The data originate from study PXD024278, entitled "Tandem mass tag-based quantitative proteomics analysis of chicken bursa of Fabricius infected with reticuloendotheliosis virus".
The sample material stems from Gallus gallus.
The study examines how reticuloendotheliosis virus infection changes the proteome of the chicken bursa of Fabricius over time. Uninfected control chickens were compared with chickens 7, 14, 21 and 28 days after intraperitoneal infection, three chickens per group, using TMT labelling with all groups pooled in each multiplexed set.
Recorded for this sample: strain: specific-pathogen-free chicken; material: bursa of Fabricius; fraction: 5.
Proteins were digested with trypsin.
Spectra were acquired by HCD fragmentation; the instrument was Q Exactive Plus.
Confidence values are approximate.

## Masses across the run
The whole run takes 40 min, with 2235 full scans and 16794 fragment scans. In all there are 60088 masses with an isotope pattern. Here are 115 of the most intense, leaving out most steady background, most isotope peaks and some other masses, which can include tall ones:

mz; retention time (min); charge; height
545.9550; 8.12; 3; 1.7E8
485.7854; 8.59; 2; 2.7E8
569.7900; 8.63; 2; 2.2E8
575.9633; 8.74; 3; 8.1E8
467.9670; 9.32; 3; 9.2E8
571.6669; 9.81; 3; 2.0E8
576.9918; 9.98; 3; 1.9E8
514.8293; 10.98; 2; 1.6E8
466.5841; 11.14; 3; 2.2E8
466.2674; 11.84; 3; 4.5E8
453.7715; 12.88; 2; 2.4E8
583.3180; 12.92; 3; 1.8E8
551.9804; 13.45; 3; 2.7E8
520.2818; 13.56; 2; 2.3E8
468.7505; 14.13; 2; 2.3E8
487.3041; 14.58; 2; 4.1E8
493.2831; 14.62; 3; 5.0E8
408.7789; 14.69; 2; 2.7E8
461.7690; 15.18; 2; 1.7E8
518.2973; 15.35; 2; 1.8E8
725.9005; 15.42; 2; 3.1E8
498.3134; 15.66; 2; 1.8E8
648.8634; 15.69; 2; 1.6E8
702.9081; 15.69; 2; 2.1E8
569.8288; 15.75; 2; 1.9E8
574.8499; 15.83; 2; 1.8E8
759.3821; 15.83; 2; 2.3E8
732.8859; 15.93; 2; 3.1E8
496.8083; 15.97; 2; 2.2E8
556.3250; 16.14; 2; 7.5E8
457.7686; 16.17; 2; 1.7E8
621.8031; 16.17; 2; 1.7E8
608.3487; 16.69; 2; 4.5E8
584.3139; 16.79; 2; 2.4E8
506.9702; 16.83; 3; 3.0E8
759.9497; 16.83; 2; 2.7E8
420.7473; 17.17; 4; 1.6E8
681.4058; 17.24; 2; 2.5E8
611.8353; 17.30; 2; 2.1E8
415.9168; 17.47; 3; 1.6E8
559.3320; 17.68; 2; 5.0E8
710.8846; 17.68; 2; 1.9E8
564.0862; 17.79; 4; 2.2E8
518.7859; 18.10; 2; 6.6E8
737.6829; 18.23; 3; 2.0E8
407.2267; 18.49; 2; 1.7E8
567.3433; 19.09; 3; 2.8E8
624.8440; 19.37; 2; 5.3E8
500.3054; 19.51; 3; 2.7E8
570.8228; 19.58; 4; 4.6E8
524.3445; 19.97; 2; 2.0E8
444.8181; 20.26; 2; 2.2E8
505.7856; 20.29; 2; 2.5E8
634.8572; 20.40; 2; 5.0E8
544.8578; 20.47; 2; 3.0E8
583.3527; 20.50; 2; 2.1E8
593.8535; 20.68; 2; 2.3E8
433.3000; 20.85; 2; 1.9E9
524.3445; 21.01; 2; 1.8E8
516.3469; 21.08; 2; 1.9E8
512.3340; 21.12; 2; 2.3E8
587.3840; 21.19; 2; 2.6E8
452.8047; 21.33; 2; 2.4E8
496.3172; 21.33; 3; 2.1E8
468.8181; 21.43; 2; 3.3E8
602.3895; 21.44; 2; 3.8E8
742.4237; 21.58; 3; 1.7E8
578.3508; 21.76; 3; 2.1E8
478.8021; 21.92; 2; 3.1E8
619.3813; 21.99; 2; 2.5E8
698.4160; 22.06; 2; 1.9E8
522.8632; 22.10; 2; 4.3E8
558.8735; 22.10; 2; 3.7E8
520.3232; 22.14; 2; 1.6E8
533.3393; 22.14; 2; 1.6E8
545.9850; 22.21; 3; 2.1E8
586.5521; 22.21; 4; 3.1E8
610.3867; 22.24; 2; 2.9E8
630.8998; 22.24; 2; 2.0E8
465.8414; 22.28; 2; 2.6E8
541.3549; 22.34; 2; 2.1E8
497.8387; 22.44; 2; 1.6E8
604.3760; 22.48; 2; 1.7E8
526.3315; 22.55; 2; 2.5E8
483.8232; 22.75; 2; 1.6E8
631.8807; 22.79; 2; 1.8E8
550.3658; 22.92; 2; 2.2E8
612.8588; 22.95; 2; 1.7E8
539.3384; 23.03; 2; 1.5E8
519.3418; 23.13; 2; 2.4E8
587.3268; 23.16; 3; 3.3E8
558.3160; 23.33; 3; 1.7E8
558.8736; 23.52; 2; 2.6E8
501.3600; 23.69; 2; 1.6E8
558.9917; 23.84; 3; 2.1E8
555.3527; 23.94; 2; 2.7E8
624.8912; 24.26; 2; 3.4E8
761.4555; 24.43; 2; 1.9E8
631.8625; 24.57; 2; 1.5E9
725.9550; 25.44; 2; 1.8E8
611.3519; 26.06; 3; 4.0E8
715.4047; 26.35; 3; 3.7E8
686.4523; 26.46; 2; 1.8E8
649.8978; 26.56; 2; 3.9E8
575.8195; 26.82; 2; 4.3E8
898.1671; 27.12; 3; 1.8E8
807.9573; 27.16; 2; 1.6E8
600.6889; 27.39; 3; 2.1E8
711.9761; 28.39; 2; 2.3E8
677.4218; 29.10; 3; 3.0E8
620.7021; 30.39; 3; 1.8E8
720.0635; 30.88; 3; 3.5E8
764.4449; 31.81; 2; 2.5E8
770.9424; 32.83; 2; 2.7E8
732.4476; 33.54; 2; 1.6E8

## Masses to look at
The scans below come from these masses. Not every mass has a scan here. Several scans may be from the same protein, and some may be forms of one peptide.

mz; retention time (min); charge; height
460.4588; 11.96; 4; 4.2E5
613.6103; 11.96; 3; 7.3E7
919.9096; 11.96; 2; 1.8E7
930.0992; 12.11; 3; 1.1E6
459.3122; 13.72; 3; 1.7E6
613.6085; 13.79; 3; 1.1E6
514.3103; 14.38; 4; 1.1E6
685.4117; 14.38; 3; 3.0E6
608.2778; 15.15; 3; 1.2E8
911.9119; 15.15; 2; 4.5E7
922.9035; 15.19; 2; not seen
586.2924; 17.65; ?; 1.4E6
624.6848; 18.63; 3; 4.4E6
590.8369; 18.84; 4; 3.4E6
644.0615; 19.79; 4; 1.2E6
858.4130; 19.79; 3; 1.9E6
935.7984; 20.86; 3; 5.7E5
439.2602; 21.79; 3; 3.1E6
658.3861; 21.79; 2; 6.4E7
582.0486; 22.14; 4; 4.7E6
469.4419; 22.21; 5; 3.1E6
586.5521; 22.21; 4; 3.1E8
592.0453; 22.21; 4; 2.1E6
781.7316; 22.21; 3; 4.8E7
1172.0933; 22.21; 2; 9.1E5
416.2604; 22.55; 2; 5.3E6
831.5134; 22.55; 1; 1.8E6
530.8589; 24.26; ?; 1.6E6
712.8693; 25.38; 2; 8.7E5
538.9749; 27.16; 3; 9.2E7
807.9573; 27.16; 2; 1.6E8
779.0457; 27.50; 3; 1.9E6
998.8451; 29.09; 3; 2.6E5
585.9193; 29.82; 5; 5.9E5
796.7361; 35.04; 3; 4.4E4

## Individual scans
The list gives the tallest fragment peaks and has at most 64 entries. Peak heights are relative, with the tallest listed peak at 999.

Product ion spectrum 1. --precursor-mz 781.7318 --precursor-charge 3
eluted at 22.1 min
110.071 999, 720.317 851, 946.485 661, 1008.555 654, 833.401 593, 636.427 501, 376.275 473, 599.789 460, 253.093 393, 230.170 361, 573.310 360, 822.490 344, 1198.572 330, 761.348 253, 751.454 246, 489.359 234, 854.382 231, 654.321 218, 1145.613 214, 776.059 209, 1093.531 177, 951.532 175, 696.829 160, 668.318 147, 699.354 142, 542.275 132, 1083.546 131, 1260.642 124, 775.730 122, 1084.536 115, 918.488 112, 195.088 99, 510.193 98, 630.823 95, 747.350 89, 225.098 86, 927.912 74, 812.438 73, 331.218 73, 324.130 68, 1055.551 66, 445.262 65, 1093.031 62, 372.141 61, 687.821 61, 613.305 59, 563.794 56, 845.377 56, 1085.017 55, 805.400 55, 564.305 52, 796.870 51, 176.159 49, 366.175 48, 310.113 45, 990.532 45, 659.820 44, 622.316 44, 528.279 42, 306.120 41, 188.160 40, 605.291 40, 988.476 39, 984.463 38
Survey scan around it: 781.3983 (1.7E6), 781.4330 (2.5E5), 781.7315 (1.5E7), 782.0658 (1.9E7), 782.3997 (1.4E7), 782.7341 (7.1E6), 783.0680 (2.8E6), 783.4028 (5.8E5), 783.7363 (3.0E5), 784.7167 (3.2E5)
Annotated peaks: 110.071 -> imm(H) | 195.088 -> int HG | 225.098 -> int HD-CO | 230.170 -> tag ion | 253.093 -> int HD | 306.120 -> int HGE-H2O | 310.113 -> int DHG | 324.130 -> int HGE | 331.218 -> b1 | 366.175 -> int LHD | 376.275 -> y1 | 445.262 -> b2 | 489.359 -> y2 | 542.275 -> b7++ | 564.305 -> y8-H2O++ | 573.310 -> y8++ | 599.789 -> b8++ | 605.291 -> b3 | 622.316 -> y9-NH3++ | 630.823 -> y9++ | 636.427 -> y3 | 668.318 -> b9++ | 687.821 -> b10-H2O++ | 696.829 -> b10++ | 699.354 -> y10++ | 720.317 -> b4 | 751.454 -> y4 | 761.348 -> b11++ | 775.730 -> precursor-H2O+++ | 776.059 -> precursor-NH3+++ | 796.870 -> b12++ | 812.438 -> y12++ | 822.490 -> y5 | 833.401 -> b5 | 845.377 -> b13-H2O++ | 854.382 -> b13++ | 918.488 -> a6 | 927.912 -> b14++ | 946.485 -> b6 | 951.532 -> y6 | 984.463 -> b15++ | 1008.555 -> y7 | 1055.551 -> a7 | 1083.546 -> b7 | 1145.613 -> y8 | 1198.572 -> b8 | 1260.642 -> y9
Match: (+229.16)-TNC(+57.02)DLLHDHGEADFLK(+229.16), confident
Source protein: Albumin (ALB, P19121)

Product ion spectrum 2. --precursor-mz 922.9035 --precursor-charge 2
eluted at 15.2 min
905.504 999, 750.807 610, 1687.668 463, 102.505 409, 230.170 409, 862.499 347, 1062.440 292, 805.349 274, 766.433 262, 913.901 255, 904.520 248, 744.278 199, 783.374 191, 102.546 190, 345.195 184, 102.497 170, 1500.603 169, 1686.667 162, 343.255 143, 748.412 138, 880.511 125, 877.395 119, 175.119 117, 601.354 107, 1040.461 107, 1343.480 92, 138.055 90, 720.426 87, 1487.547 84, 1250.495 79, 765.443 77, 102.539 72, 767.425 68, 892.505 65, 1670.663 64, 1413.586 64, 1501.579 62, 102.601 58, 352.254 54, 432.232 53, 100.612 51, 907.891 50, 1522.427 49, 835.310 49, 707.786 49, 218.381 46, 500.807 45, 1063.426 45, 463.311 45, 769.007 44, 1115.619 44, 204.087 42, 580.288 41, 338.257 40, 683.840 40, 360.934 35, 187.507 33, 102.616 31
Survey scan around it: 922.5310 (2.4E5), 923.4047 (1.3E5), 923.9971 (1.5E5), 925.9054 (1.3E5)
Annotated peaks: 230.170 -> tag ion | 345.195 -> b1 | 432.232 -> b2 | 463.311 -> y2 | 750.807 -> y11++ | 783.374 -> y4 | 913.901 -> precursor-H2O++ | 1062.440 -> b8 | 1250.495 -> y9 | 1413.586 -> y10 | 1500.603 -> y11
Match: (+229.16)-DSYGAMADC(+57.02)C(+57.02)SK(+229.16) + a sodium ion in place of a proton (+21.982 Da) (site open), possible
Source protein: Albumin (ALB, P19121), if the peptide is right

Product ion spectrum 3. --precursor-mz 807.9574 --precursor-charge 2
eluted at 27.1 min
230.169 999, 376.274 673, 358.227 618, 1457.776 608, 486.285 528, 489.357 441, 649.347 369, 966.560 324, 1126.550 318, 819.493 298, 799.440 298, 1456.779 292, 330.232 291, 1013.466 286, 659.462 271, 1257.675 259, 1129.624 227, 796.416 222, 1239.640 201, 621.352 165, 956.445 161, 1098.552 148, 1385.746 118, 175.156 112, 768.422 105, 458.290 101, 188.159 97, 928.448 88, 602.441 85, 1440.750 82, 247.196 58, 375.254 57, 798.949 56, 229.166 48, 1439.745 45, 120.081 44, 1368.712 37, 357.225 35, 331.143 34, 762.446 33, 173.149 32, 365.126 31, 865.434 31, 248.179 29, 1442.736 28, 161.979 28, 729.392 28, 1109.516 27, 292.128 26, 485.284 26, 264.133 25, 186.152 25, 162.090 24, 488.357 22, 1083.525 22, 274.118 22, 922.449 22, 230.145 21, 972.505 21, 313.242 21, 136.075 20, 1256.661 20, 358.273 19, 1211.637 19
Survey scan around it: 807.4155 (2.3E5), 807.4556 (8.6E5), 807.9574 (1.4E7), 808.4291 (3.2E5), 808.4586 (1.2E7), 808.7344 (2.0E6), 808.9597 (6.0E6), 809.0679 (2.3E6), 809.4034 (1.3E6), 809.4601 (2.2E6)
Annotated peaks: 120.081 -> imm(F) | 136.075 -> imm(Y) | 230.169 -> tag ion | 264.133 -> int QY-CO | 292.128 -> int QY | 330.232 -> y4++ | 331.143 -> int C(+57.02)GI | 358.227 -> b1 | 365.126 -> int FC(+57.02)G | 376.274 -> y1 | 458.290 -> a2 | 486.285 -> b2 | 489.357 -> y2 | 602.441 -> y3 | 621.352 -> a3 | 649.347 -> b3 | 659.462 -> y4 | 768.422 -> a4 | 796.416 -> b4 | 798.949 -> precursor-H2O++ | 799.440 -> precursor-NH3++ | 819.493 -> y5 | 928.448 -> a5 | 956.445 -> b5 | 966.560 -> y6 | 1013.466 -> b6 | 1098.552 -> a7 | 1109.516 -> b7-NH3 | 1126.550 -> b7 | 1129.624 -> y7 | 1211.637 -> a8 | 1239.640 -> b8 | 1257.675 -> y8
Match: (+229.16)-QQYFC(+57.02)GILK(+229.16), confident
Source protein: Albumin (ALB, P19121)

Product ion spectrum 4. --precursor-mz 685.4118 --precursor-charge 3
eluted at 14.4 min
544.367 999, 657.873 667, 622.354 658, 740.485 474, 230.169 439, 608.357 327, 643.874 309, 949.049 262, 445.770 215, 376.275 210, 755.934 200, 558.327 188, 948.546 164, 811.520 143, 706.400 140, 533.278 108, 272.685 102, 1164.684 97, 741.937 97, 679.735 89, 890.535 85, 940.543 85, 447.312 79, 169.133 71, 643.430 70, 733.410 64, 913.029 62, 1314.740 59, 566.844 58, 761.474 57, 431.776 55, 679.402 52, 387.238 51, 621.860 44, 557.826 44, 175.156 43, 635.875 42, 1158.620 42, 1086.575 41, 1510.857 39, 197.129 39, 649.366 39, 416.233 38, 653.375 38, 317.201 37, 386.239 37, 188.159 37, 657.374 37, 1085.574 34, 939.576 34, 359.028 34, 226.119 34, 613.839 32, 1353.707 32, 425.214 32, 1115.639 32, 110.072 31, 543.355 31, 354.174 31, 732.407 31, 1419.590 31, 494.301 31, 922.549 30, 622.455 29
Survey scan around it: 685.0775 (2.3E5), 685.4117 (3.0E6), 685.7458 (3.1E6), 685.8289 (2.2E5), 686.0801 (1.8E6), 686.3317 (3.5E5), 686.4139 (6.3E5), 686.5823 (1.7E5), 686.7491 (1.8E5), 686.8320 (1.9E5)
Annotated peaks: 169.133 -> int PV-CO | 197.129 -> int PV | 226.119 -> int PQ | 230.169 -> tag ion | 272.685 -> y3++ | 317.201 -> b1 | 354.174 -> int PQQ | 376.275 -> y1 | 425.214 -> int PQQA | 445.770 -> b4++ | 447.312 -> y2 | 494.301 -> b5++ | 533.278 -> b3 | 544.367 -> y3 | 558.327 -> b6++ | 613.839 -> b7-NH3++ | 622.354 -> b7++ | 643.430 -> y4 | 649.366 -> b8-NH3++ | 657.873 -> b8++ | 679.402 -> precursor-H2O+++ | 679.735 -> precursor-NH3+++ | 706.400 -> b9++ | 740.485 -> y5 | 755.934 -> b10++ | 761.474 -> y10++ | 811.520 -> y6 | 890.535 -> b4 | 922.549 -> y7-NH3 | 939.576 -> y7 | 1115.639 -> b6 | 1164.684 -> y9 | 1314.740 -> b8 | 1510.857 -> b10
Match: (+229.16)-SSEK(+229.16)PQQAPVPAK(+229.16), confident
Source protein: non-specific serine/threonine protein kinase (AURKB, A0A8V0YCY4)

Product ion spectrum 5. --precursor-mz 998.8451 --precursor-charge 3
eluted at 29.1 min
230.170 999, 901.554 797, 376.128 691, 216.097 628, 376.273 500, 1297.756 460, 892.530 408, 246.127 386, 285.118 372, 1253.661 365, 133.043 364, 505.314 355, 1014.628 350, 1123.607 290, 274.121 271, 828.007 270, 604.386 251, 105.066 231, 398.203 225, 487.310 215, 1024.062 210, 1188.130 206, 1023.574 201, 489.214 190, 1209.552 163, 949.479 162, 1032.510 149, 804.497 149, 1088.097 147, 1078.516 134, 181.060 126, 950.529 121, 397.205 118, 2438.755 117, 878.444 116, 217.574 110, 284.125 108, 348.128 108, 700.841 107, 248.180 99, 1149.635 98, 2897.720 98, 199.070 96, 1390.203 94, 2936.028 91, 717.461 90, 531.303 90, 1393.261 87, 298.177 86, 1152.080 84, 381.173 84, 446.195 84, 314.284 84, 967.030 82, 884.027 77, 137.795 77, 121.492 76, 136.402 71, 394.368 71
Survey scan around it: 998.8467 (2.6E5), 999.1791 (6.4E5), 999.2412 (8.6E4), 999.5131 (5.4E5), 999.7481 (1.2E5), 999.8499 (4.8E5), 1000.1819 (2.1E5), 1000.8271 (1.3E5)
Annotated peaks: 133.043 -> imm(C(cam)) | 199.070 -> b2-NH3 | 216.097 -> b2 | 230.170 -> tag ion | 246.127 -> int C(+57.02)I-CO | 274.121 -> int C(+57.02)I | 284.125 -> int PAD | 298.177 -> int LPS | 348.128 -> a3 | 376.128 -> b3 | 376.273 -> y1 | 397.205 -> int PADL | 487.310 -> y2-H2O | 489.214 -> b4 | 505.314 -> y2 | 604.386 -> y3 | 717.461 -> y4 | 804.497 -> y5 | 828.007 -> y11++ | 884.027 -> y12-NH3++ | 892.530 -> y12++ | 901.554 -> y6 | 1014.628 -> y7 | 1023.574 -> y14++ | 1088.097 -> y15++ | 1123.607 -> y16++ | 1188.130 -> y17++ | 1253.661 -> y18++ | 1297.756 -> y10 | 1390.203 -> y20++
Match: SQC(+57.02)IMEAEFDEK(+229.16)PADLPSLVEK(+229.16), confident
Source protein: Albumin (ALB, P19121)

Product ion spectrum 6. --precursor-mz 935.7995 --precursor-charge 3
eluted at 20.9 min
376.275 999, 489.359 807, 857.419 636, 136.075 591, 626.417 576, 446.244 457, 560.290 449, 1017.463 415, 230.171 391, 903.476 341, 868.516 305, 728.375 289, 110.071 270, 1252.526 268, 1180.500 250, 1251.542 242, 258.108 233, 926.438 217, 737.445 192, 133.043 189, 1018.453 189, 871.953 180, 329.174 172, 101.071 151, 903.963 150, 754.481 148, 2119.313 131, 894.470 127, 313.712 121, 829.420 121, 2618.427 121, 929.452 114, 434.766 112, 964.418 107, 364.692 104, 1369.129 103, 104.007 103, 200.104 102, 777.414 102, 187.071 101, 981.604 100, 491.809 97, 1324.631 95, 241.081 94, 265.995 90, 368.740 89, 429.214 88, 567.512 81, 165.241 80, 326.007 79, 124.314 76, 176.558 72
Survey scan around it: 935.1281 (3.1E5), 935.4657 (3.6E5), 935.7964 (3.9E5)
Annotated peaks: 101.071 -> imm(Q) | 110.071 -> imm(H) | 133.043 -> imm(C(cam)) | 136.075 -> imm(Y) | 187.071 -> int AN(+0.98) | 200.104 -> int AQ | 230.171 -> tag ion | 258.108 -> int QE | 313.712 -> y3++ | 376.275 -> y1 | 434.766 -> y5++ | 446.244 -> b2 | 489.359 -> y2 | 560.290 -> b3 | 626.417 -> y3 | 728.375 -> b5 | 737.445 -> y4-NH3 | 754.481 -> y4 | 829.420 -> a6 | 857.419 -> b6 | 868.516 -> y5 | 929.452 -> precursor-NH3+++ | 981.604 -> y6 | 1180.500 -> b8 | 1251.542 -> b9
Match: (+229.16)-TDNPAEC(+57.02)YAN(+0.98)AQEQLNQHIK(+229.16) as its M+2 isotope, unlikely; else (+229.16)-TDNPAEC(+57.02)YANAQ(+0.98)EQLNQHIK(+229.16) as its M+2 isotope, unlikely; else (+229.16)-TDNPAEC(+57.02)YANAQEQ(+0.98)LNQHIK(+229.16) as its M+2 isotope, unlikely; else (+229.16)-TDNPAEC(+57.02)YANAQEQLNQHIK(+229.16) as its M+3 isotope, unlikely
Deamidation and a 13C precursor both add about 1 Da.
Source protein: Albumin (ALB, P19121)

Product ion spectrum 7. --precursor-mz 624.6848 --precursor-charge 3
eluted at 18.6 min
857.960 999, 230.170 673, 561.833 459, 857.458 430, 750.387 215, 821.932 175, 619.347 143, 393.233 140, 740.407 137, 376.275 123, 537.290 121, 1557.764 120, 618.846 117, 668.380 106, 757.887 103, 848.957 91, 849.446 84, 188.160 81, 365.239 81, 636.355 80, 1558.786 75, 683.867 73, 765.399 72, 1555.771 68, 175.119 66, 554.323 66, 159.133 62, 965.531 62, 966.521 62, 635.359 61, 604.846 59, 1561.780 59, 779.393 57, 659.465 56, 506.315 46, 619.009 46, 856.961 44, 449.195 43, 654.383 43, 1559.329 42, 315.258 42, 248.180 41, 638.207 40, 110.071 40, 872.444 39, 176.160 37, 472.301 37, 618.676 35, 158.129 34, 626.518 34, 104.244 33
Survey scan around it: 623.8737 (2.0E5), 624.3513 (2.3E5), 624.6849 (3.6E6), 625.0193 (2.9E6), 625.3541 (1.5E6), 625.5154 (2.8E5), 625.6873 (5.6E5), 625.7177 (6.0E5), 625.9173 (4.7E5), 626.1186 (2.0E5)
Annotated peaks: 230.170 -> tag ion | 365.239 -> a1 | 376.275 -> y1 | 393.233 -> b1 | 506.315 -> b2 | 554.323 -> b5++ | 618.676 -> precursor-NH3+++ | 618.846 -> b6++ | 619.009 -> precursor-NH3+++ iso1 | 619.347 -> b6++ iso1 | 635.359 -> b3 | 668.380 -> b7++ | 750.387 -> b4
Match: (+229.16)-YIEDK(+229.16)EVC(+57.02)K(+229.16) as its M+1 isotope, probable
Source protein: Albumin (ALB, P19121)

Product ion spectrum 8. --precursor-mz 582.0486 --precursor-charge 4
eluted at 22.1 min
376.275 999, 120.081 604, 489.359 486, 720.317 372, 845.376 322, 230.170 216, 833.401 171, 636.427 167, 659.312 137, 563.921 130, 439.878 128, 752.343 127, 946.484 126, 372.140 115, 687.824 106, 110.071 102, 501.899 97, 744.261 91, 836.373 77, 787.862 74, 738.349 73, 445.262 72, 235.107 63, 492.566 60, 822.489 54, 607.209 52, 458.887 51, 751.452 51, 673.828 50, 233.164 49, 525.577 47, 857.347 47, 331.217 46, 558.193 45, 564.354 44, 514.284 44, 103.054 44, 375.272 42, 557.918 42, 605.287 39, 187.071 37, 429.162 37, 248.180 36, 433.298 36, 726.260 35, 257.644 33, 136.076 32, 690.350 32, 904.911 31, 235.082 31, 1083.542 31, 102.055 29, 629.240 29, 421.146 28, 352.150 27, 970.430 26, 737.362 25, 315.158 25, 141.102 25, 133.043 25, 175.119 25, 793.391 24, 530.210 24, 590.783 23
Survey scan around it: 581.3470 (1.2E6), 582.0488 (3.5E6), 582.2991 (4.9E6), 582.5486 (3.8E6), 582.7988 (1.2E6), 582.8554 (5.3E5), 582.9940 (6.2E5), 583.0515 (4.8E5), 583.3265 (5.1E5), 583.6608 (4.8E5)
Relative to scan 1, the neutral mass is about 18.01 Da lighter. Shared peaks include scan 1's b5, b6, b7, y1, y2, y3, y4 and y5. Moved by the same mass, divided by the ion's charge: scan 1's b8++ to 590.783, b9++ to 659.312, b10++ to 687.824, b11++ to 752.343, b12++ to 787.862.
Annotated peaks: 102.055 -> imm(E) | 110.071 -> imm(H) | 120.081 -> imm(F) | 133.043 -> imm(C(cam)) | 187.071 -> int GE | 230.170 -> tag ion | 235.082 -> int HD(-18.01) | 331.217 -> b1 | 372.140 -> int HD(-18.01)H | 376.275 -> y1 | 421.146 -> int D(-18.01)HGE | 429.162 -> int HD(-18.01)HG | 439.878 -> b9+++ | 445.262 -> b2 | 458.887 -> b10+++ | 489.359 -> y2 | 501.899 -> b11+++ | 525.577 -> b12+++ | 563.921 -> b13+++ | 590.783 -> b8++ | 605.287 -> b3 | 636.427 -> y3 | 659.312 -> b9++ | 687.824 -> b10++ | 690.350 -> y10++ | 720.317 -> b4 | 751.452 -> y4 | 752.343 -> b11++ | 787.862 -> b12++ | 822.489 -> y5 | 833.401 -> b5 | 836.373 -> b13-H2O++ | 845.376 -> b13++ | 946.484 -> b6 | 1083.542 -> b7
Match: (+229.16)-TNC(+57.02)DLLHD(-18.01)HGEADFLK(+229.16), probable
Source protein: Albumin (ALB, P19121)

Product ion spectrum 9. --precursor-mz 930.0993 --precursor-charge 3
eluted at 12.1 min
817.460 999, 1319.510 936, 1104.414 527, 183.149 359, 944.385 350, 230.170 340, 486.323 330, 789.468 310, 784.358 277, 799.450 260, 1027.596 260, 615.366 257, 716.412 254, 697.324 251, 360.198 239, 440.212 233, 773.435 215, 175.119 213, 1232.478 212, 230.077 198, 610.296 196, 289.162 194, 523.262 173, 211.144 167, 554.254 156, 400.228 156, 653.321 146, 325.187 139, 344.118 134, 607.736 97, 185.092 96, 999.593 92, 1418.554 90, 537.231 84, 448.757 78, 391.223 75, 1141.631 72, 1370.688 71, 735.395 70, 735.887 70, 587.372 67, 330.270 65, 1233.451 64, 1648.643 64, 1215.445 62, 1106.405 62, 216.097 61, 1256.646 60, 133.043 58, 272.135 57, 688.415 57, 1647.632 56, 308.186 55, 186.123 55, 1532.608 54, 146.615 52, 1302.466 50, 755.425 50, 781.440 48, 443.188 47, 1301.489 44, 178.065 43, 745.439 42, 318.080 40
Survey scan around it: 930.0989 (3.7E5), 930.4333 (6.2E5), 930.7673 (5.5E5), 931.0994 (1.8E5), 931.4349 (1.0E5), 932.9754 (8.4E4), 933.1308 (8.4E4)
Annotated peaks: 133.043 -> imm(C(cam)) | 175.119 -> y1 | 183.149 -> int PI-CO | 211.144 -> int PI | 216.097 -> int SQ | 230.077 -> int ND | 230.170 -> tag ion | 272.135 -> y2-NH3 | 289.162 -> y2 | 308.186 -> b3++ | 325.187 -> int PIN | 330.270 -> a1 | 344.118 -> int NDN | 360.198 -> y3 | 400.228 -> b5-H2O++ | 440.212 -> int PIND | 443.188 -> int NDNV | 448.757 -> b6-H2O++ | 486.323 -> b2 | 523.262 -> y4 | 554.254 -> int PINDN | 587.372 -> a3 | 607.736 -> y10-H2O++ | 610.296 -> y5 | 615.366 -> b3 | 653.321 -> int PINDNV | 688.415 -> a4 | 697.324 -> y6 | 716.412 -> b4 | 735.395 -> b11++ | 784.358 -> y7 | 789.468 -> a5 | 799.450 -> b5-H2O | 817.460 -> b5 | 944.385 -> y8 | 1027.596 -> b7 | 1104.414 -> y9 | 1141.631 -> b8 | 1215.445 -> y10-NH3 | 1232.478 -> y10 | 1301.489 -> y11-H2O | 1302.466 -> y11-NH3 | 1319.510 -> y11 | 1532.608 -> y13 | 1647.632 -> y14 | 1648.643 -> y14 iso1
Match: K(+229.16)QETTPINDNVSQC(+57.02)C(+57.02)SSSYANR, confident
Source protein: a variant or close relative of Albumin (ALB, P19121)

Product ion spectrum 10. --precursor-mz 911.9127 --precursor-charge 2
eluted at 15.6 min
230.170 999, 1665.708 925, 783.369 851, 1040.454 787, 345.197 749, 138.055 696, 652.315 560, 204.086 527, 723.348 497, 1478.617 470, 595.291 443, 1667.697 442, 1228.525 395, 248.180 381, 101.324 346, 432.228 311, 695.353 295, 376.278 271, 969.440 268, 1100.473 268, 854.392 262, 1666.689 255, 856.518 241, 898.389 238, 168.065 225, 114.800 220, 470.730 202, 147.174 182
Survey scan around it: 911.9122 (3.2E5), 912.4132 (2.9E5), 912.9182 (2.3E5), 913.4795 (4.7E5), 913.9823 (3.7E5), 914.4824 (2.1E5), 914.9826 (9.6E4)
Annotated peaks: 230.170 -> tag ion | 345.197 -> b1 | 376.278 -> y1 | 432.228 -> b2 | 595.291 -> b3 | 652.315 -> b4 | 695.353 -> a5 | 723.348 -> b5 | 783.369 -> y4 | 854.392 -> b6 | 898.389 -> y5 | 969.440 -> y6 | 1040.454 -> b8 | 1100.473 -> y7 | 1228.525 -> y9 | 1478.617 -> y11
Match: (+229.16)-DSYGAMADC(+57.02)C(+57.02)SK(+229.16), confident
Source protein: Albumin (ALB, P19121)

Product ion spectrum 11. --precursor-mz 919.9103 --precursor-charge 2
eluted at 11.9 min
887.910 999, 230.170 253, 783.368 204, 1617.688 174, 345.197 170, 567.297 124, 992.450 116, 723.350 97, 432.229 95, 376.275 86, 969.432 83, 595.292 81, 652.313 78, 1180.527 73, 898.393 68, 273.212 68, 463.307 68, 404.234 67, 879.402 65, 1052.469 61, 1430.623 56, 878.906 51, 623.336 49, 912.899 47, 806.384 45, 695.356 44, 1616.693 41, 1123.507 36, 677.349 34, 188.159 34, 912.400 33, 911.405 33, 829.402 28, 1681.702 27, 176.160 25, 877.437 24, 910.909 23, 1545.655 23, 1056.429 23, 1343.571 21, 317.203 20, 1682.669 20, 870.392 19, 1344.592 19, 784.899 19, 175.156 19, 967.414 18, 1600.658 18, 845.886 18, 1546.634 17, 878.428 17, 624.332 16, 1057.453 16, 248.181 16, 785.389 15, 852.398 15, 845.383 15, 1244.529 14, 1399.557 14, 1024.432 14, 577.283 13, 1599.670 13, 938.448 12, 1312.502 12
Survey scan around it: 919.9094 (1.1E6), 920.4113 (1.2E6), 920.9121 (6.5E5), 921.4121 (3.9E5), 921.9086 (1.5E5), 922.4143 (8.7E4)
Relative to scan 10, this peptide measures about 16.00 Da heavier. Shared peaks include scan 10's b2, b3, b4, b5, y1, y4, y5 and y6. Moved by the same mass: that scan's b6 to 870.392, y9 to 1244.529.
Annotated peaks: 230.170 -> tag ion | 317.203 -> a1 | 345.197 -> b1 | 376.275 -> y1 | 404.234 -> a2 | 432.229 -> b2 | 463.307 -> y2 | 567.297 -> a3 | 577.283 -> b3-H2O | 595.292 -> b3 | 623.336 -> y3 | 652.313 -> b4 | 695.356 -> a5 | 723.350 -> b5 | 783.368 -> y4 | 806.384 -> b6-CH4SO | 870.392 -> b6 | 887.910 -> precursor-CH4SO++ | 898.393 -> y5 | 910.909 -> precursor-H2O++ | 911.405 -> precursor-H2O++ iso1 | 969.432 -> y6 | 992.450 -> b8-CH4SO | 1052.469 -> y7-CH4SO | 1123.507 -> y8-CH4SO | 1180.527 -> y9-CH4SO | 1244.529 -> y9 | 1430.623 -> y11-CH4SO
Match: (+229.16)-DSYGAM(+15.99)ADC(+57.02)C(+57.02)SK(+229.16), confident
Source protein: Albumin (ALB, P19121)

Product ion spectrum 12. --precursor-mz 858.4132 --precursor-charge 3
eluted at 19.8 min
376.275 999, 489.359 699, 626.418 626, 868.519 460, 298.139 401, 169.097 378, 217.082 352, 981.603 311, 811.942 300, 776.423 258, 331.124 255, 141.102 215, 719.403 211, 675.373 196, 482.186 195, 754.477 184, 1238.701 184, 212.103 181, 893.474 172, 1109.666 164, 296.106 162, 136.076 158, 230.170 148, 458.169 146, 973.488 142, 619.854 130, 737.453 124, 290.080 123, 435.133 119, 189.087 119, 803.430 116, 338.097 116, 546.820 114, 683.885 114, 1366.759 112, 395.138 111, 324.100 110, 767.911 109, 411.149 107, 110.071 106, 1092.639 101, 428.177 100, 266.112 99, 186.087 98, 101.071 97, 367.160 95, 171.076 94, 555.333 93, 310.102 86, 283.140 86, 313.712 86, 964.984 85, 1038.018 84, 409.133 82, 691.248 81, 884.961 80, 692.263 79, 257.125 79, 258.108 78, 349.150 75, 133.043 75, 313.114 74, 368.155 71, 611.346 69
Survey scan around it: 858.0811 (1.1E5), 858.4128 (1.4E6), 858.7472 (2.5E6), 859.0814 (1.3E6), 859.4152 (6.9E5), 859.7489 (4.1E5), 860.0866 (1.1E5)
Annotated peaks: 101.071 -> imm(Q) | 110.071 -> imm(H) | 133.043 -> imm(C(cam)) | 136.076 -> imm(Y) | 141.102 -> int PA-CO | 169.097 -> int PA | 186.087 -> int AN | 189.087 -> a2 | 212.103 -> int NP | 217.082 -> b2 | 230.170 -> tag ion | 257.125 -> int ANA | 258.108 -> int QE | 283.140 -> int NPA | 290.080 -> int EC(+57.02) | 296.106 -> int C(+57.02)Y-CO | 298.139 -> int PAE | 313.114 -> b3-H2O | 313.712 -> y3++ | 324.100 -> int C(+57.02)Y | 331.124 -> b3 | 349.150 -> int YAN | 376.275 -> y1 | 395.138 -> int C(+57.02)YA | 411.149 -> b4-NH3 | 428.177 -> b4 | 458.169 -> int PAEC(+57.02) | 482.186 -> b5-NH3 | 489.359 -> y2 | 546.820 -> y7-NH3++ | 555.333 -> y7++ | 611.346 -> y8-NH3++ | 619.854 -> y8++ | 626.418 -> y3 | 675.373 -> y9-NH3++ | 683.885 -> y9++ | 719.403 -> y10++ | 737.453 -> y4-NH3 | 754.477 -> y4 | 767.911 -> y11-NH3++ | 776.423 -> y11++ | 803.430 -> y12-NH3++ | 811.942 -> y12++ | 868.519 -> y5 | 884.961 -> y13-NH3++ | 893.474 -> y13++ | 964.984 -> y14-NH3++ | 973.488 -> y14++ | 981.603 -> y6 | 1038.018 -> y15++ | 1092.639 -> y7-NH3 | 1109.666 -> y7 | 1238.701 -> y8 | 1366.759 -> y9
Match: TDNPAEC(+57.02)YANAQEQLNQHIK(+229.16), confident
Source protein: Albumin (ALB, P19121)

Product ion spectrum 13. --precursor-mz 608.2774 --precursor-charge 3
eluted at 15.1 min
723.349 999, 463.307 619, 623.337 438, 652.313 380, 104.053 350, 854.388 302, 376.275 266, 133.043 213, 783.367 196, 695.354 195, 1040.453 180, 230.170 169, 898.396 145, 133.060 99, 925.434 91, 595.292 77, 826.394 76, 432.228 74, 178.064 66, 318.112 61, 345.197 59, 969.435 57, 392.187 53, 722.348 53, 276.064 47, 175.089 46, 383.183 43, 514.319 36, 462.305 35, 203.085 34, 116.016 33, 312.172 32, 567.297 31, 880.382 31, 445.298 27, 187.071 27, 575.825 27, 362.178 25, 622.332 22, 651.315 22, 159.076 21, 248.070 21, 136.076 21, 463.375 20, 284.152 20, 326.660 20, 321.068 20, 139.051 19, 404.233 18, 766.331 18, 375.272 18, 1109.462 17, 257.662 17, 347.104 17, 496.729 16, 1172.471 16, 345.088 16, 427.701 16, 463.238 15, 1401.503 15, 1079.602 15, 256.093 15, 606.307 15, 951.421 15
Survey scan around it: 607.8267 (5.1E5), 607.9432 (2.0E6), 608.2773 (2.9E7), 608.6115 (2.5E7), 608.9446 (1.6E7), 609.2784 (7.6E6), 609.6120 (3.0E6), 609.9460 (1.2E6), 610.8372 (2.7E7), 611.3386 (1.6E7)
The same neutral mass as scan 10, in a different charge state and at about the same time. The peaks in common include scan 10's b4, b5, b6, b8, y1, y4, y5 and y6.
Annotated peaks: 104.053 -> imm(M) | 133.043 -> imm(C(cam)) | 136.076 -> imm(Y) | 159.076 -> int AD-CO | 175.089 -> int AM-CO | 187.071 -> int AD | 203.085 -> int AM | 230.170 -> tag ion | 248.070 -> int C(+57.02)S | 276.064 -> int DC(+57.02) | 312.172 -> y3++ | 318.112 -> int MAD | 321.068 -> int C(+57.02)C(+57.02) | 345.197 -> b1 | 347.104 -> int ADC(+57.02) | 376.275 -> y1 | 383.183 -> y4-H2O++ | 392.187 -> y4++ | 404.233 -> a2 | 432.228 -> b2 | 445.298 -> y2-H2O | 463.307 -> y2 | 567.297 -> a3 | 595.292 -> b3 | 606.307 -> y3-NH3 | 623.337 -> y3 | 652.313 -> b4 | 695.354 -> a5 | 723.349 -> b5 | 783.367 -> y4 | 826.394 -> a6 | 854.388 -> b6 | 880.382 -> y5-H2O | 898.396 -> y5 | 925.434 -> b7 | 951.421 -> y6-H2O | 969.435 -> y6 | 1040.453 -> b8
Match: (+229.16)-DSYGAMADC(+57.02)C(+57.02)SK(+229.16), confident
Source protein: Albumin (ALB, P19121)

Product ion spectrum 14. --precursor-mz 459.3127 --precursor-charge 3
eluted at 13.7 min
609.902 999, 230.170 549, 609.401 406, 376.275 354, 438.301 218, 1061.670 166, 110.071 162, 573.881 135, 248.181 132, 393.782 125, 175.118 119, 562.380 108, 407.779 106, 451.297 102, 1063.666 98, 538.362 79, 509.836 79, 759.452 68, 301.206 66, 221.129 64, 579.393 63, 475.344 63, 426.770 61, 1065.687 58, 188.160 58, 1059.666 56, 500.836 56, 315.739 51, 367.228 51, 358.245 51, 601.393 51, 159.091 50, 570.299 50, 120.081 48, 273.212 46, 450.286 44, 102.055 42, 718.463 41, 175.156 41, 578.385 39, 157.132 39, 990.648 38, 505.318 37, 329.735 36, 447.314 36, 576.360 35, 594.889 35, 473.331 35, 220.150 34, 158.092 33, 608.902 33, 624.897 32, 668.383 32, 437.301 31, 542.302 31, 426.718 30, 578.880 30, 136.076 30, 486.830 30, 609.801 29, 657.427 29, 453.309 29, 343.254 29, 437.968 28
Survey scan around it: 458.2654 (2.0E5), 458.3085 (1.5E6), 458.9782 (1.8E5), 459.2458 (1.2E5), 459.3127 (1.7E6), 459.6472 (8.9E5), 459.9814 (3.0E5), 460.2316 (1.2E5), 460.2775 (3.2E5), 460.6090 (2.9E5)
Annotated peaks: 230.170 -> tag ion | 273.212 -> a1 | 301.206 -> b1 | 329.735 -> b2++ | 358.245 -> b3++ | 376.275 -> y1 | 407.779 -> b4++ | 451.297 -> b5++ | 453.309 -> precursor-H2O+++ | 475.344 -> y2 | 500.836 -> b6++ | 538.362 -> y6++ | 562.380 -> y3 | 718.463 -> y5
Match: (+229.16)-AK(+229.16)GVSVK(+229.16), confident
Source protein: Albumin (ALB, P19121)

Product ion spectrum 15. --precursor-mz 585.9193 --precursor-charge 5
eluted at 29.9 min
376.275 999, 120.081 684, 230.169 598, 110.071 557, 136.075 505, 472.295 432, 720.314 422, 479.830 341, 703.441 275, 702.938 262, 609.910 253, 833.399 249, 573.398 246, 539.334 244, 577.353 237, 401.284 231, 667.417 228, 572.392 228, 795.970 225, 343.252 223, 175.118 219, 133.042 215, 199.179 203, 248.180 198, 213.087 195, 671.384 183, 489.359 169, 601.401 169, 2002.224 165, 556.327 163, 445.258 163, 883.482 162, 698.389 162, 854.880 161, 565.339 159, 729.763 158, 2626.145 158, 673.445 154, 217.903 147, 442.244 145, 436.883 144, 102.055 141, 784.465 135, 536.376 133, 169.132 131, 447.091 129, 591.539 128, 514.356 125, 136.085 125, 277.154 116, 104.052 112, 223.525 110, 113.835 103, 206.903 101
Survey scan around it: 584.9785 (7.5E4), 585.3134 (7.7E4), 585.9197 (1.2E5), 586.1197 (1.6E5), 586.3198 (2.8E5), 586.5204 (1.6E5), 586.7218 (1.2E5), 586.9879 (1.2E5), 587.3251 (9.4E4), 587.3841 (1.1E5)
Relative to scan 1, the neutral mass is about 582.39 Da heavier. Shared peaks include that scan's b2, b4 and b5.
Annotated peaks: 102.055 -> imm(E) | 110.071 -> imm(H) | 120.081 -> imm(F) | 133.042 -> imm(C(cam)) | 175.118 -> y1 | 230.169 -> tag ion | 401.284 -> y3 | 445.258 -> b2 | 479.830 -> y6++ | 536.376 -> y7++ | 601.401 -> y5 | 609.910 -> y8++ | 667.417 -> y9++ | 698.389 -> y16+++ | 702.938 -> y10++ | 703.441 -> y10++ iso1 | 720.314 -> b4 | 795.970 -> y12++ | 833.399 -> b5
Match: (+229.16)-TNC(+57.02)DLLHDHGEADFLK(+229.16)SILIR, confident
Source protein: Albumin (ALB, P19121)

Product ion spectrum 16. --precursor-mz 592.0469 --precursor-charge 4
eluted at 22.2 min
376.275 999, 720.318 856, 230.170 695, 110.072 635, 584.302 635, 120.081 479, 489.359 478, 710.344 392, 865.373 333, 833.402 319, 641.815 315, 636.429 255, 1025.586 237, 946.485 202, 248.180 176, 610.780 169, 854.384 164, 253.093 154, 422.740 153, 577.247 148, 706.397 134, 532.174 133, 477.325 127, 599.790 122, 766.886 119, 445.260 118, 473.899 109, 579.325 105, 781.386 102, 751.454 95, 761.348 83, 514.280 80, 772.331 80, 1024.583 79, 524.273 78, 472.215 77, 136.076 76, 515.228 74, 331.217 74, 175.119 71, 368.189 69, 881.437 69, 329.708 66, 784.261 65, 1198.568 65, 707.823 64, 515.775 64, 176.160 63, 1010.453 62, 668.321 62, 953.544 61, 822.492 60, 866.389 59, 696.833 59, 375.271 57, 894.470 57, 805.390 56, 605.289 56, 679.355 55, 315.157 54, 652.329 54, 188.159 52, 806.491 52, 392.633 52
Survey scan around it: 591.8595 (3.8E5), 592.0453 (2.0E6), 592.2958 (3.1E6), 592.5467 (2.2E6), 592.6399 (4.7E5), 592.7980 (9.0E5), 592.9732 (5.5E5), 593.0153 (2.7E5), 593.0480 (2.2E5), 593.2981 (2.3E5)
Annotated peaks: -
Match: no confident match

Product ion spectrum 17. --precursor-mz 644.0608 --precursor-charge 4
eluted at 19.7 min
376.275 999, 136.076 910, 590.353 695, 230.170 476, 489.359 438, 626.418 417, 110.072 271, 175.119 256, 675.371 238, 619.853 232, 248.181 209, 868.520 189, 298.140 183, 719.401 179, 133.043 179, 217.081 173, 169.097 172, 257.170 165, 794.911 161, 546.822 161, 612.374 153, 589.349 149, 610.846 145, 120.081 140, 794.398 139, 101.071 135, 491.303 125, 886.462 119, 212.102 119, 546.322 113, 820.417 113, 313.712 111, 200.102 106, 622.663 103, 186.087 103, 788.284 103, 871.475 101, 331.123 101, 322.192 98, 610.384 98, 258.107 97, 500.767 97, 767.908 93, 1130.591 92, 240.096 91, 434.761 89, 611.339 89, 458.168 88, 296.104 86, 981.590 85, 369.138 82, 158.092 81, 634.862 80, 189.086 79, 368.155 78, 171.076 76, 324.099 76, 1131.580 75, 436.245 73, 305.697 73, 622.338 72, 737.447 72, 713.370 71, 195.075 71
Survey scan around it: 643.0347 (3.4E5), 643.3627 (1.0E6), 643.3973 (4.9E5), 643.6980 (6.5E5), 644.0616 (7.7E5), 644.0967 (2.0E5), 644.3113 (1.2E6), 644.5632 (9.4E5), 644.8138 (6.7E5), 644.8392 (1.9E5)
The same neutral mass as scan 12, in a different charge state and at about the same time. Recurring here: that scan's b3, y1, y2, y3, y3++, y5, y8++ and y10++.
Annotated peaks: 101.071 -> imm(Q) | 110.072 -> imm(H) | 133.043 -> imm(C(cam)) | 136.076 -> imm(Y) | 158.092 -> int AN-CO | 169.097 -> int PA | 186.087 -> int AN | 189.086 -> a2 | 200.102 -> int AQ | 212.102 -> int NP | 217.081 -> b2 | 230.170 -> tag ion | 240.096 -> int QE-H2O | 258.107 -> int QE | 296.104 -> int C(+57.02)Y-CO | 298.140 -> int PAE | 313.712 -> y3++ | 324.099 -> int C(+57.02)Y | 331.123 -> b3 | 376.275 -> y1 | 434.761 -> y5++ | 458.168 -> int PAEC(+57.02) | 489.359 -> y2 | 491.303 -> y6++ | 546.822 -> y7-NH3++ | 610.846 -> y8-H2O++ | 611.339 -> y8-NH3++ | 619.853 -> y8++ | 626.418 -> y3 | 675.371 -> y9-NH3++ | 719.401 -> y10++ | 737.447 -> y4-NH3 | 767.908 -> y11-NH3++ | 788.284 -> b7 | 868.520 -> y5
Match: TDNPAEC(+57.02)YANAQEQLNQHIK(+229.16), confident
Source protein: Albumin (ALB, P19121)

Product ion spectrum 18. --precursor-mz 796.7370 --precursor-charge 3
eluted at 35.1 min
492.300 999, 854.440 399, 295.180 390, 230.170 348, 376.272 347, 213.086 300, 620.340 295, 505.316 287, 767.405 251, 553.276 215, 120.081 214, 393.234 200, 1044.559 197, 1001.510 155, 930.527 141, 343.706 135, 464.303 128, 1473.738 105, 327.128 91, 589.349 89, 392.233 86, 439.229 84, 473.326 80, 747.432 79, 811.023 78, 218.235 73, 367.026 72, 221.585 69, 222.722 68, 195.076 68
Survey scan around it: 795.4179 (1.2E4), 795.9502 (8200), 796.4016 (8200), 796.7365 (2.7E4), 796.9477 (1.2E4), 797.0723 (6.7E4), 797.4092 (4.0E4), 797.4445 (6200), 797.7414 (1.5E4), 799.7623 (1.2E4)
Annotated peaks: 120.081 -> imm(F) | 213.086 -> int PD | 230.170 -> tag ion | 327.128 -> int NPD | 376.272 -> y1 | 393.234 -> b1 | 439.229 -> int PPPF | 464.303 -> a2 | 492.300 -> b2 | 505.316 -> y2 | 553.276 -> int PPPFN | 589.349 -> b3 | 620.340 -> y3 | 767.405 -> y4 | 854.440 -> y5 | 930.527 -> b6 | 1001.510 -> y6 | 1044.559 -> b7
Match: (+229.16)-YVPPPFNPDMFSFDEK(+229.16), confident
Source protein: Albumin (ALB, P19121)

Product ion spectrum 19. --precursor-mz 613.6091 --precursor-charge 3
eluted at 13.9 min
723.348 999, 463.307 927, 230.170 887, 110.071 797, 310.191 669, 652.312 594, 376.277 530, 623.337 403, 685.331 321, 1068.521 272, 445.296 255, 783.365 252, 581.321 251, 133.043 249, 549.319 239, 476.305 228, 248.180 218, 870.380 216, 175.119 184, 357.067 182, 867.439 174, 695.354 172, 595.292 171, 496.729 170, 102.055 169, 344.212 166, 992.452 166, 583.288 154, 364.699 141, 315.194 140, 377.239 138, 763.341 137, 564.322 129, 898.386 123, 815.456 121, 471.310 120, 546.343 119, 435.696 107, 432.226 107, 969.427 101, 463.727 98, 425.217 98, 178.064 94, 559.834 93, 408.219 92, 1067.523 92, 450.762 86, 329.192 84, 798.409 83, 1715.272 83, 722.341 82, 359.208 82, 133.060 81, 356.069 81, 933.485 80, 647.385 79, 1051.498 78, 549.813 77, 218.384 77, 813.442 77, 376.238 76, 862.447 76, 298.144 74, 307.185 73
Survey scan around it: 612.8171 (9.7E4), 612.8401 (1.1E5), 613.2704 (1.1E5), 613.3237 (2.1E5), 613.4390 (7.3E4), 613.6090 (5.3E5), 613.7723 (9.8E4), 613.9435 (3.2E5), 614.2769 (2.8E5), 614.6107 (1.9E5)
Same neutral mass as scan 11, at another charge, but 2 min later. The peaks in common include scan 11's b5, b6, y1, y2, y3, y4, y5 and y6.
Annotated peaks: 133.043 -> imm(C(cam)) | 230.170 -> tag ion | 376.277 -> y1 | 432.226 -> b2 | 445.296 -> y2-H2O | 463.307 -> y2 | 595.292 -> b3 | 623.337 -> y3 | 652.312 -> b4 | 695.354 -> a5 | 723.348 -> b5 | 783.365 -> y4 | 870.380 -> b6 | 898.386 -> y5 | 969.427 -> y6 | 992.452 -> b8-CH4SO
Match: (+229.16)-DSYGAM(+15.99)ADC(+57.02)C(+57.02)SK(+229.16), confident
Source protein: Albumin (ALB, P19121)

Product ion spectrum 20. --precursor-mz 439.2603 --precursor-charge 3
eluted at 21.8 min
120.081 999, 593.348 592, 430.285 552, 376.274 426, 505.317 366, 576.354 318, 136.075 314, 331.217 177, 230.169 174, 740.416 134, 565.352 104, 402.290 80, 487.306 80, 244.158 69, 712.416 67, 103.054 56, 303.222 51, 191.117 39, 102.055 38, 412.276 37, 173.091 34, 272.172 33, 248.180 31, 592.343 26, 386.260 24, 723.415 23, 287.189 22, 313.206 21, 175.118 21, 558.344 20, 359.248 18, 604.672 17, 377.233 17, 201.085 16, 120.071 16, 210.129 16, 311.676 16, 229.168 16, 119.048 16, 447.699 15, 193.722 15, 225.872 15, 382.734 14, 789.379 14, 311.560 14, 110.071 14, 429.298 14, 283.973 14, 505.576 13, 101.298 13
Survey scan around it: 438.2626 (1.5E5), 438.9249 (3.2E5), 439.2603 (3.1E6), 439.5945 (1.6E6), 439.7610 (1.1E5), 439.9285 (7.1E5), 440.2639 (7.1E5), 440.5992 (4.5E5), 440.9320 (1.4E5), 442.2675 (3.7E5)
Annotated peaks: 102.055 -> imm(E) | 120.081 -> imm(F) | 136.075 -> imm(Y) | 173.091 -> int AE-CO | 201.085 -> int AE | 230.169 -> tag ion | 244.158 -> y2-H2O++ | 303.222 -> a1 | 331.217 -> b1 | 359.248 -> y1-NH3 | 376.274 -> y1 | 402.290 -> a2 | 412.276 -> b2-H2O | 430.285 -> b2 | 487.306 -> y2-H2O | 505.317 -> y2 | 558.344 -> y3-H2O | 565.352 -> a3 | 576.354 -> y3 | 593.348 -> b3 | 712.416 -> a4 | 723.415 -> y4 | 740.416 -> b4
Match: (+229.16)-TVYFAEK(+229.16), confident
Source protein: Cysteine rich protein 2 (CRIP2, A0A8V0YJ37)

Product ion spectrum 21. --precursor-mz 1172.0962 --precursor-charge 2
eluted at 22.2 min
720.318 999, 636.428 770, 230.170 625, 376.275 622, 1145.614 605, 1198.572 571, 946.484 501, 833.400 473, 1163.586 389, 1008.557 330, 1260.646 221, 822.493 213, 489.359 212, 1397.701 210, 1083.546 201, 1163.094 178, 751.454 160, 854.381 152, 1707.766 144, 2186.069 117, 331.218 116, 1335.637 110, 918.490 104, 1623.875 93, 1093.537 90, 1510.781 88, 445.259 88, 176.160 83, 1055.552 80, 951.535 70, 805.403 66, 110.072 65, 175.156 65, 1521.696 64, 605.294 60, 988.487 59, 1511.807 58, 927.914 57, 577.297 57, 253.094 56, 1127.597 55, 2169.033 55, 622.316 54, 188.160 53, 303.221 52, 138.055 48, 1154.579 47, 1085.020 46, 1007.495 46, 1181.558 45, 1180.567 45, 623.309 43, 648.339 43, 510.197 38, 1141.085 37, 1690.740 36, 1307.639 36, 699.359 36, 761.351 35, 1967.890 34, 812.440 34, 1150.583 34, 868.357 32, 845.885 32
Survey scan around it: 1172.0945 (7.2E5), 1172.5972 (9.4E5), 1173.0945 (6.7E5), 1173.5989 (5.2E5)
The same neutral mass as scan 1, at another charge and at about the same time. Recurring here: that scan's y4, y5, y6, y7, y8, y9, y10++ and y12++.
Annotated peaks: 110.072 -> imm(H) | 230.170 -> tag ion | 253.094 -> int HD | 303.221 -> a1 | 331.218 -> b1 | 376.275 -> y1 | 445.259 -> b2 | 489.359 -> y2 | 577.297 -> a3 | 605.294 -> b3 | 622.316 -> y9-NH3++ | 636.428 -> y3 | 699.359 -> y10++ | 720.318 -> b4 | 751.454 -> y4 | 761.351 -> b11++ | 805.403 -> a5 | 812.440 -> y12++ | 822.493 -> y5 | 833.400 -> b5 | 854.381 -> b13++ | 918.490 -> a6 | 927.914 -> b14++ | 946.484 -> b6 | 951.535 -> y6 | 1008.557 -> y7 | 1055.552 -> a7 | 1083.546 -> b7 | 1127.597 -> y8-H2O | 1145.614 -> y8 | 1163.094 -> precursor-H2O++ | 1163.586 -> precursor-NH3++ | 1180.567 -> b8-H2O | 1198.572 -> b8 | 1260.646 -> y9 | 1307.639 -> a9 | 1335.637 -> b9 | 1397.701 -> y10 | 1510.781 -> y11 | 1521.696 -> b11 | 1623.875 -> y12 | 1690.740 -> b13-NH3 | 1707.766 -> b13
Match: (+229.16)-TNC(+57.02)DLLHDHGEADFLK(+229.16), confident
Source protein: Albumin (ALB, P19121)

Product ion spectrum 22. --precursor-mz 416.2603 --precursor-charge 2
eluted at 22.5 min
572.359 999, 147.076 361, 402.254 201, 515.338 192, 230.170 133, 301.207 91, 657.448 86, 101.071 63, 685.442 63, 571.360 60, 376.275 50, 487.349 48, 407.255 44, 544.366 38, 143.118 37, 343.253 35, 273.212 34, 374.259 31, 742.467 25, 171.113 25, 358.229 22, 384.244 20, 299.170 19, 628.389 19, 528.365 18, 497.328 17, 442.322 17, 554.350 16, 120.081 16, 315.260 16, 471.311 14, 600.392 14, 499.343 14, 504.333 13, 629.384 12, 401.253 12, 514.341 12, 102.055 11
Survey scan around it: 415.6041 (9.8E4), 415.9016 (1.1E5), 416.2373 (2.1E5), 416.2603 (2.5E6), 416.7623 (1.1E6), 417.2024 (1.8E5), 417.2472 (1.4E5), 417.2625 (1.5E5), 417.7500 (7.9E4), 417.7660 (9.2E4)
Annotated peaks: 143.118 -> int LG-CO | 147.076 -> y2 | 171.113 -> int LG | 230.170 -> tag ion | 273.212 -> a1 | 299.170 -> y4-H2O | 301.207 -> b1 | 374.259 -> a2 | 384.244 -> b2-H2O | 402.254 -> b2 | 407.255 -> precursor-H2O++ | 497.328 -> b3-H2O | 515.338 -> b3 | 544.366 -> a4 | 554.350 -> b4-H2O | 572.359 -> b4 | 657.448 -> a5 | 685.442 -> b5 | 742.467 -> b6
Match: (+229.16)-ATLGIGA, confident
Source protein: Albumin (ALB, P19121)

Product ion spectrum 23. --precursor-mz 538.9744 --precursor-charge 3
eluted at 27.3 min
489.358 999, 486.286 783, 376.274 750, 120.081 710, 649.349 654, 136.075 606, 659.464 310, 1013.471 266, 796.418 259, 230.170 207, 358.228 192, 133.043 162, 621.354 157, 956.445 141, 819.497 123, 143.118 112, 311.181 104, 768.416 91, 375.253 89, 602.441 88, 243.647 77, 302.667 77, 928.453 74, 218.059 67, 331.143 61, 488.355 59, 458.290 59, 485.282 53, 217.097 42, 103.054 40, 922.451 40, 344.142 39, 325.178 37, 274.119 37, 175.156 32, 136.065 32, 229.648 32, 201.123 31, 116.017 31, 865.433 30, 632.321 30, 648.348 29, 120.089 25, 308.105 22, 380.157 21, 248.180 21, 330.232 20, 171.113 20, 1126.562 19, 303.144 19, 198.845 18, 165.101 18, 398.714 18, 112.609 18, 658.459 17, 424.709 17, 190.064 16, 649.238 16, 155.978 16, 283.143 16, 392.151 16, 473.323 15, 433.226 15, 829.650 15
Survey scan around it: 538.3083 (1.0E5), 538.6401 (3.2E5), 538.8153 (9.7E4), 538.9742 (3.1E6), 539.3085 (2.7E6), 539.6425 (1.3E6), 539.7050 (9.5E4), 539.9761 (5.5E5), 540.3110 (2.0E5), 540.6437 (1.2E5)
The same neutral mass as scan 3, at another charge and at about the same time. Recurring here: scan 3's b6, b7, y1, y2, y3, y4, y4++ and y5.
Annotated peaks: 120.081 -> imm(F) | 133.043 -> imm(C(cam)) | 136.075 -> imm(Y) | 143.118 -> int GI-CO | 171.113 -> int GI | 190.064 -> int C(+57.02)G-CO | 218.059 -> int C(+57.02)G | 230.170 -> tag ion | 308.105 -> int FC(+57.02) | 330.232 -> y4++ | 331.143 -> int C(+57.02)GI | 358.228 -> b1 | 376.274 -> y1 | 458.290 -> a2 | 486.286 -> b2 | 489.358 -> y2 | 602.441 -> y3 | 621.354 -> a3 | 632.321 -> b3-NH3 | 649.349 -> b3 | 659.464 -> y4 | 796.418 -> b4 | 819.497 -> y5 | 928.453 -> a5 | 956.445 -> b5 | 1013.471 -> b6 | 1126.562 -> b7
Match: (+229.16)-QQYFC(+57.02)GILK(+229.16), confident
Source protein: Albumin (ALB, P19121)

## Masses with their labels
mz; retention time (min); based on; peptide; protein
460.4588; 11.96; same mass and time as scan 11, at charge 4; (+229.16)-DSYGAM(+15.99)ADC(+57.02)C(+57.02)SK(+229.16); ALB
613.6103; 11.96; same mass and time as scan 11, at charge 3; (+229.16)-DSYGAM(+15.99)ADC(+57.02)C(+57.02)SK(+229.16); ALB
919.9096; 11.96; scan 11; (+229.16)-DSYGAM(+15.99)ADC(+57.02)C(+57.02)SK(+229.16); ALB
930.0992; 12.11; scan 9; K(+229.16)QETTPINDNVSQC(+57.02)C(+57.02)SSSYANR; a variant or close relative of ALB
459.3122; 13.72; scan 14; (+229.16)-AK(+229.16)GVSVK(+229.16); ALB
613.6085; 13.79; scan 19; (+229.16)-DSYGAM(+15.99)ADC(+57.02)C(+57.02)SK(+229.16); ALB
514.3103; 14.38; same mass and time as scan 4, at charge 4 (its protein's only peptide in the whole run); (+229.16)-SSEK(+229.16)PQQAPVPAK(+229.16); AURKB (rests on one peptide)
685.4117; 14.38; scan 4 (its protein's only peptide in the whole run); (+229.16)-SSEK(+229.16)PQQAPVPAK(+229.16); AURKB (rests on one peptide)
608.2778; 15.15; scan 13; (+229.16)-DSYGAMADC(+57.02)C(+57.02)SK(+229.16); ALB
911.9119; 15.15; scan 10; (+229.16)-DSYGAMADC(+57.02)C(+57.02)SK(+229.16); ALB
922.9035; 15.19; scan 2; (+229.16)-DSYGAMADC(+57.02)C(+57.02)SK(+229.16), carrying a sodium ion in place of a proton (+21.982 Da) at an undetermined site (only a guess); ALB, if the peptide is right
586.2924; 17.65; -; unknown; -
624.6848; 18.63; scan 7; (+229.16)-YIEDK(+229.16)EVC(+57.02)K(+229.16) as its M+1 isotope; ALB
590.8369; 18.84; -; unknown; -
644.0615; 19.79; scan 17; TDNPAEC(+57.02)YANAQEQLNQHIK(+229.16); ALB
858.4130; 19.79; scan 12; TDNPAEC(+57.02)YANAQEQLNQHIK(+229.16); ALB
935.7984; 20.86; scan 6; (+229.16)-TDNPAEC(+57.02)YAN(+0.98)AQEQLNQHIK(+229.16) as its M+2 isotope (uncertain); ALB
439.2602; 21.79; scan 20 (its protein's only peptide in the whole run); (+229.16)-TVYFAEK(+229.16); CRIP2 (rests on one peptide)
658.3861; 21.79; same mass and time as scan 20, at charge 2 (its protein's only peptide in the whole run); (+229.16)-TVYFAEK(+229.16); CRIP2 (rests on one peptide)
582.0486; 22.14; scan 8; (+229.16)-TNC(+57.02)DLLHD(-18.01)HGEADFLK(+229.16); ALB
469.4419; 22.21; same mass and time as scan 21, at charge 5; (+229.16)-TNC(+57.02)DLLHDHGEADFLK(+229.16); ALB
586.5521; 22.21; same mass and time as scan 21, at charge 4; (+229.16)-TNC(+57.02)DLLHDHGEADFLK(+229.16); ALB
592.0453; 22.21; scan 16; unknown; -
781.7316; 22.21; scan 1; (+229.16)-TNC(+57.02)DLLHDHGEADFLK(+229.16); ALB
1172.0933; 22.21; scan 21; (+229.16)-TNC(+57.02)DLLHDHGEADFLK(+229.16); ALB
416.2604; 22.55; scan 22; (+229.16)-ATLGIGA; ALB
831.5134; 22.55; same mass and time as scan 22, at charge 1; (+229.16)-ATLGIGA; ALB
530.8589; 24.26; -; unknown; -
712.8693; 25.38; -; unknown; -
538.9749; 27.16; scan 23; (+229.16)-QQYFC(+57.02)GILK(+229.16); ALB
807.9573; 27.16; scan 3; (+229.16)-QQYFC(+57.02)GILK(+229.16); ALB
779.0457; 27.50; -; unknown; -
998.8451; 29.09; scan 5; SQC(+57.02)IMEAEFDEK(+229.16)PADLPSLVEK(+229.16); ALB
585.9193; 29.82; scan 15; (+229.16)-TNC(+57.02)DLLHDHGEADFLK(+229.16)SILIR; ALB
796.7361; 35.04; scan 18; (+229.16)-YVPPPFNPDMFSFDEK(+229.16); ALB

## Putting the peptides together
- Scans 1, 3, 5, 6, 7, 8, 9, 10, 11, 12, 13, 14, 15, 17, 18, 19, 21, 22 and 23: 11 peptides of Albumin (ALB, P19121) or of its close relatives. Scan 2 may belong here too.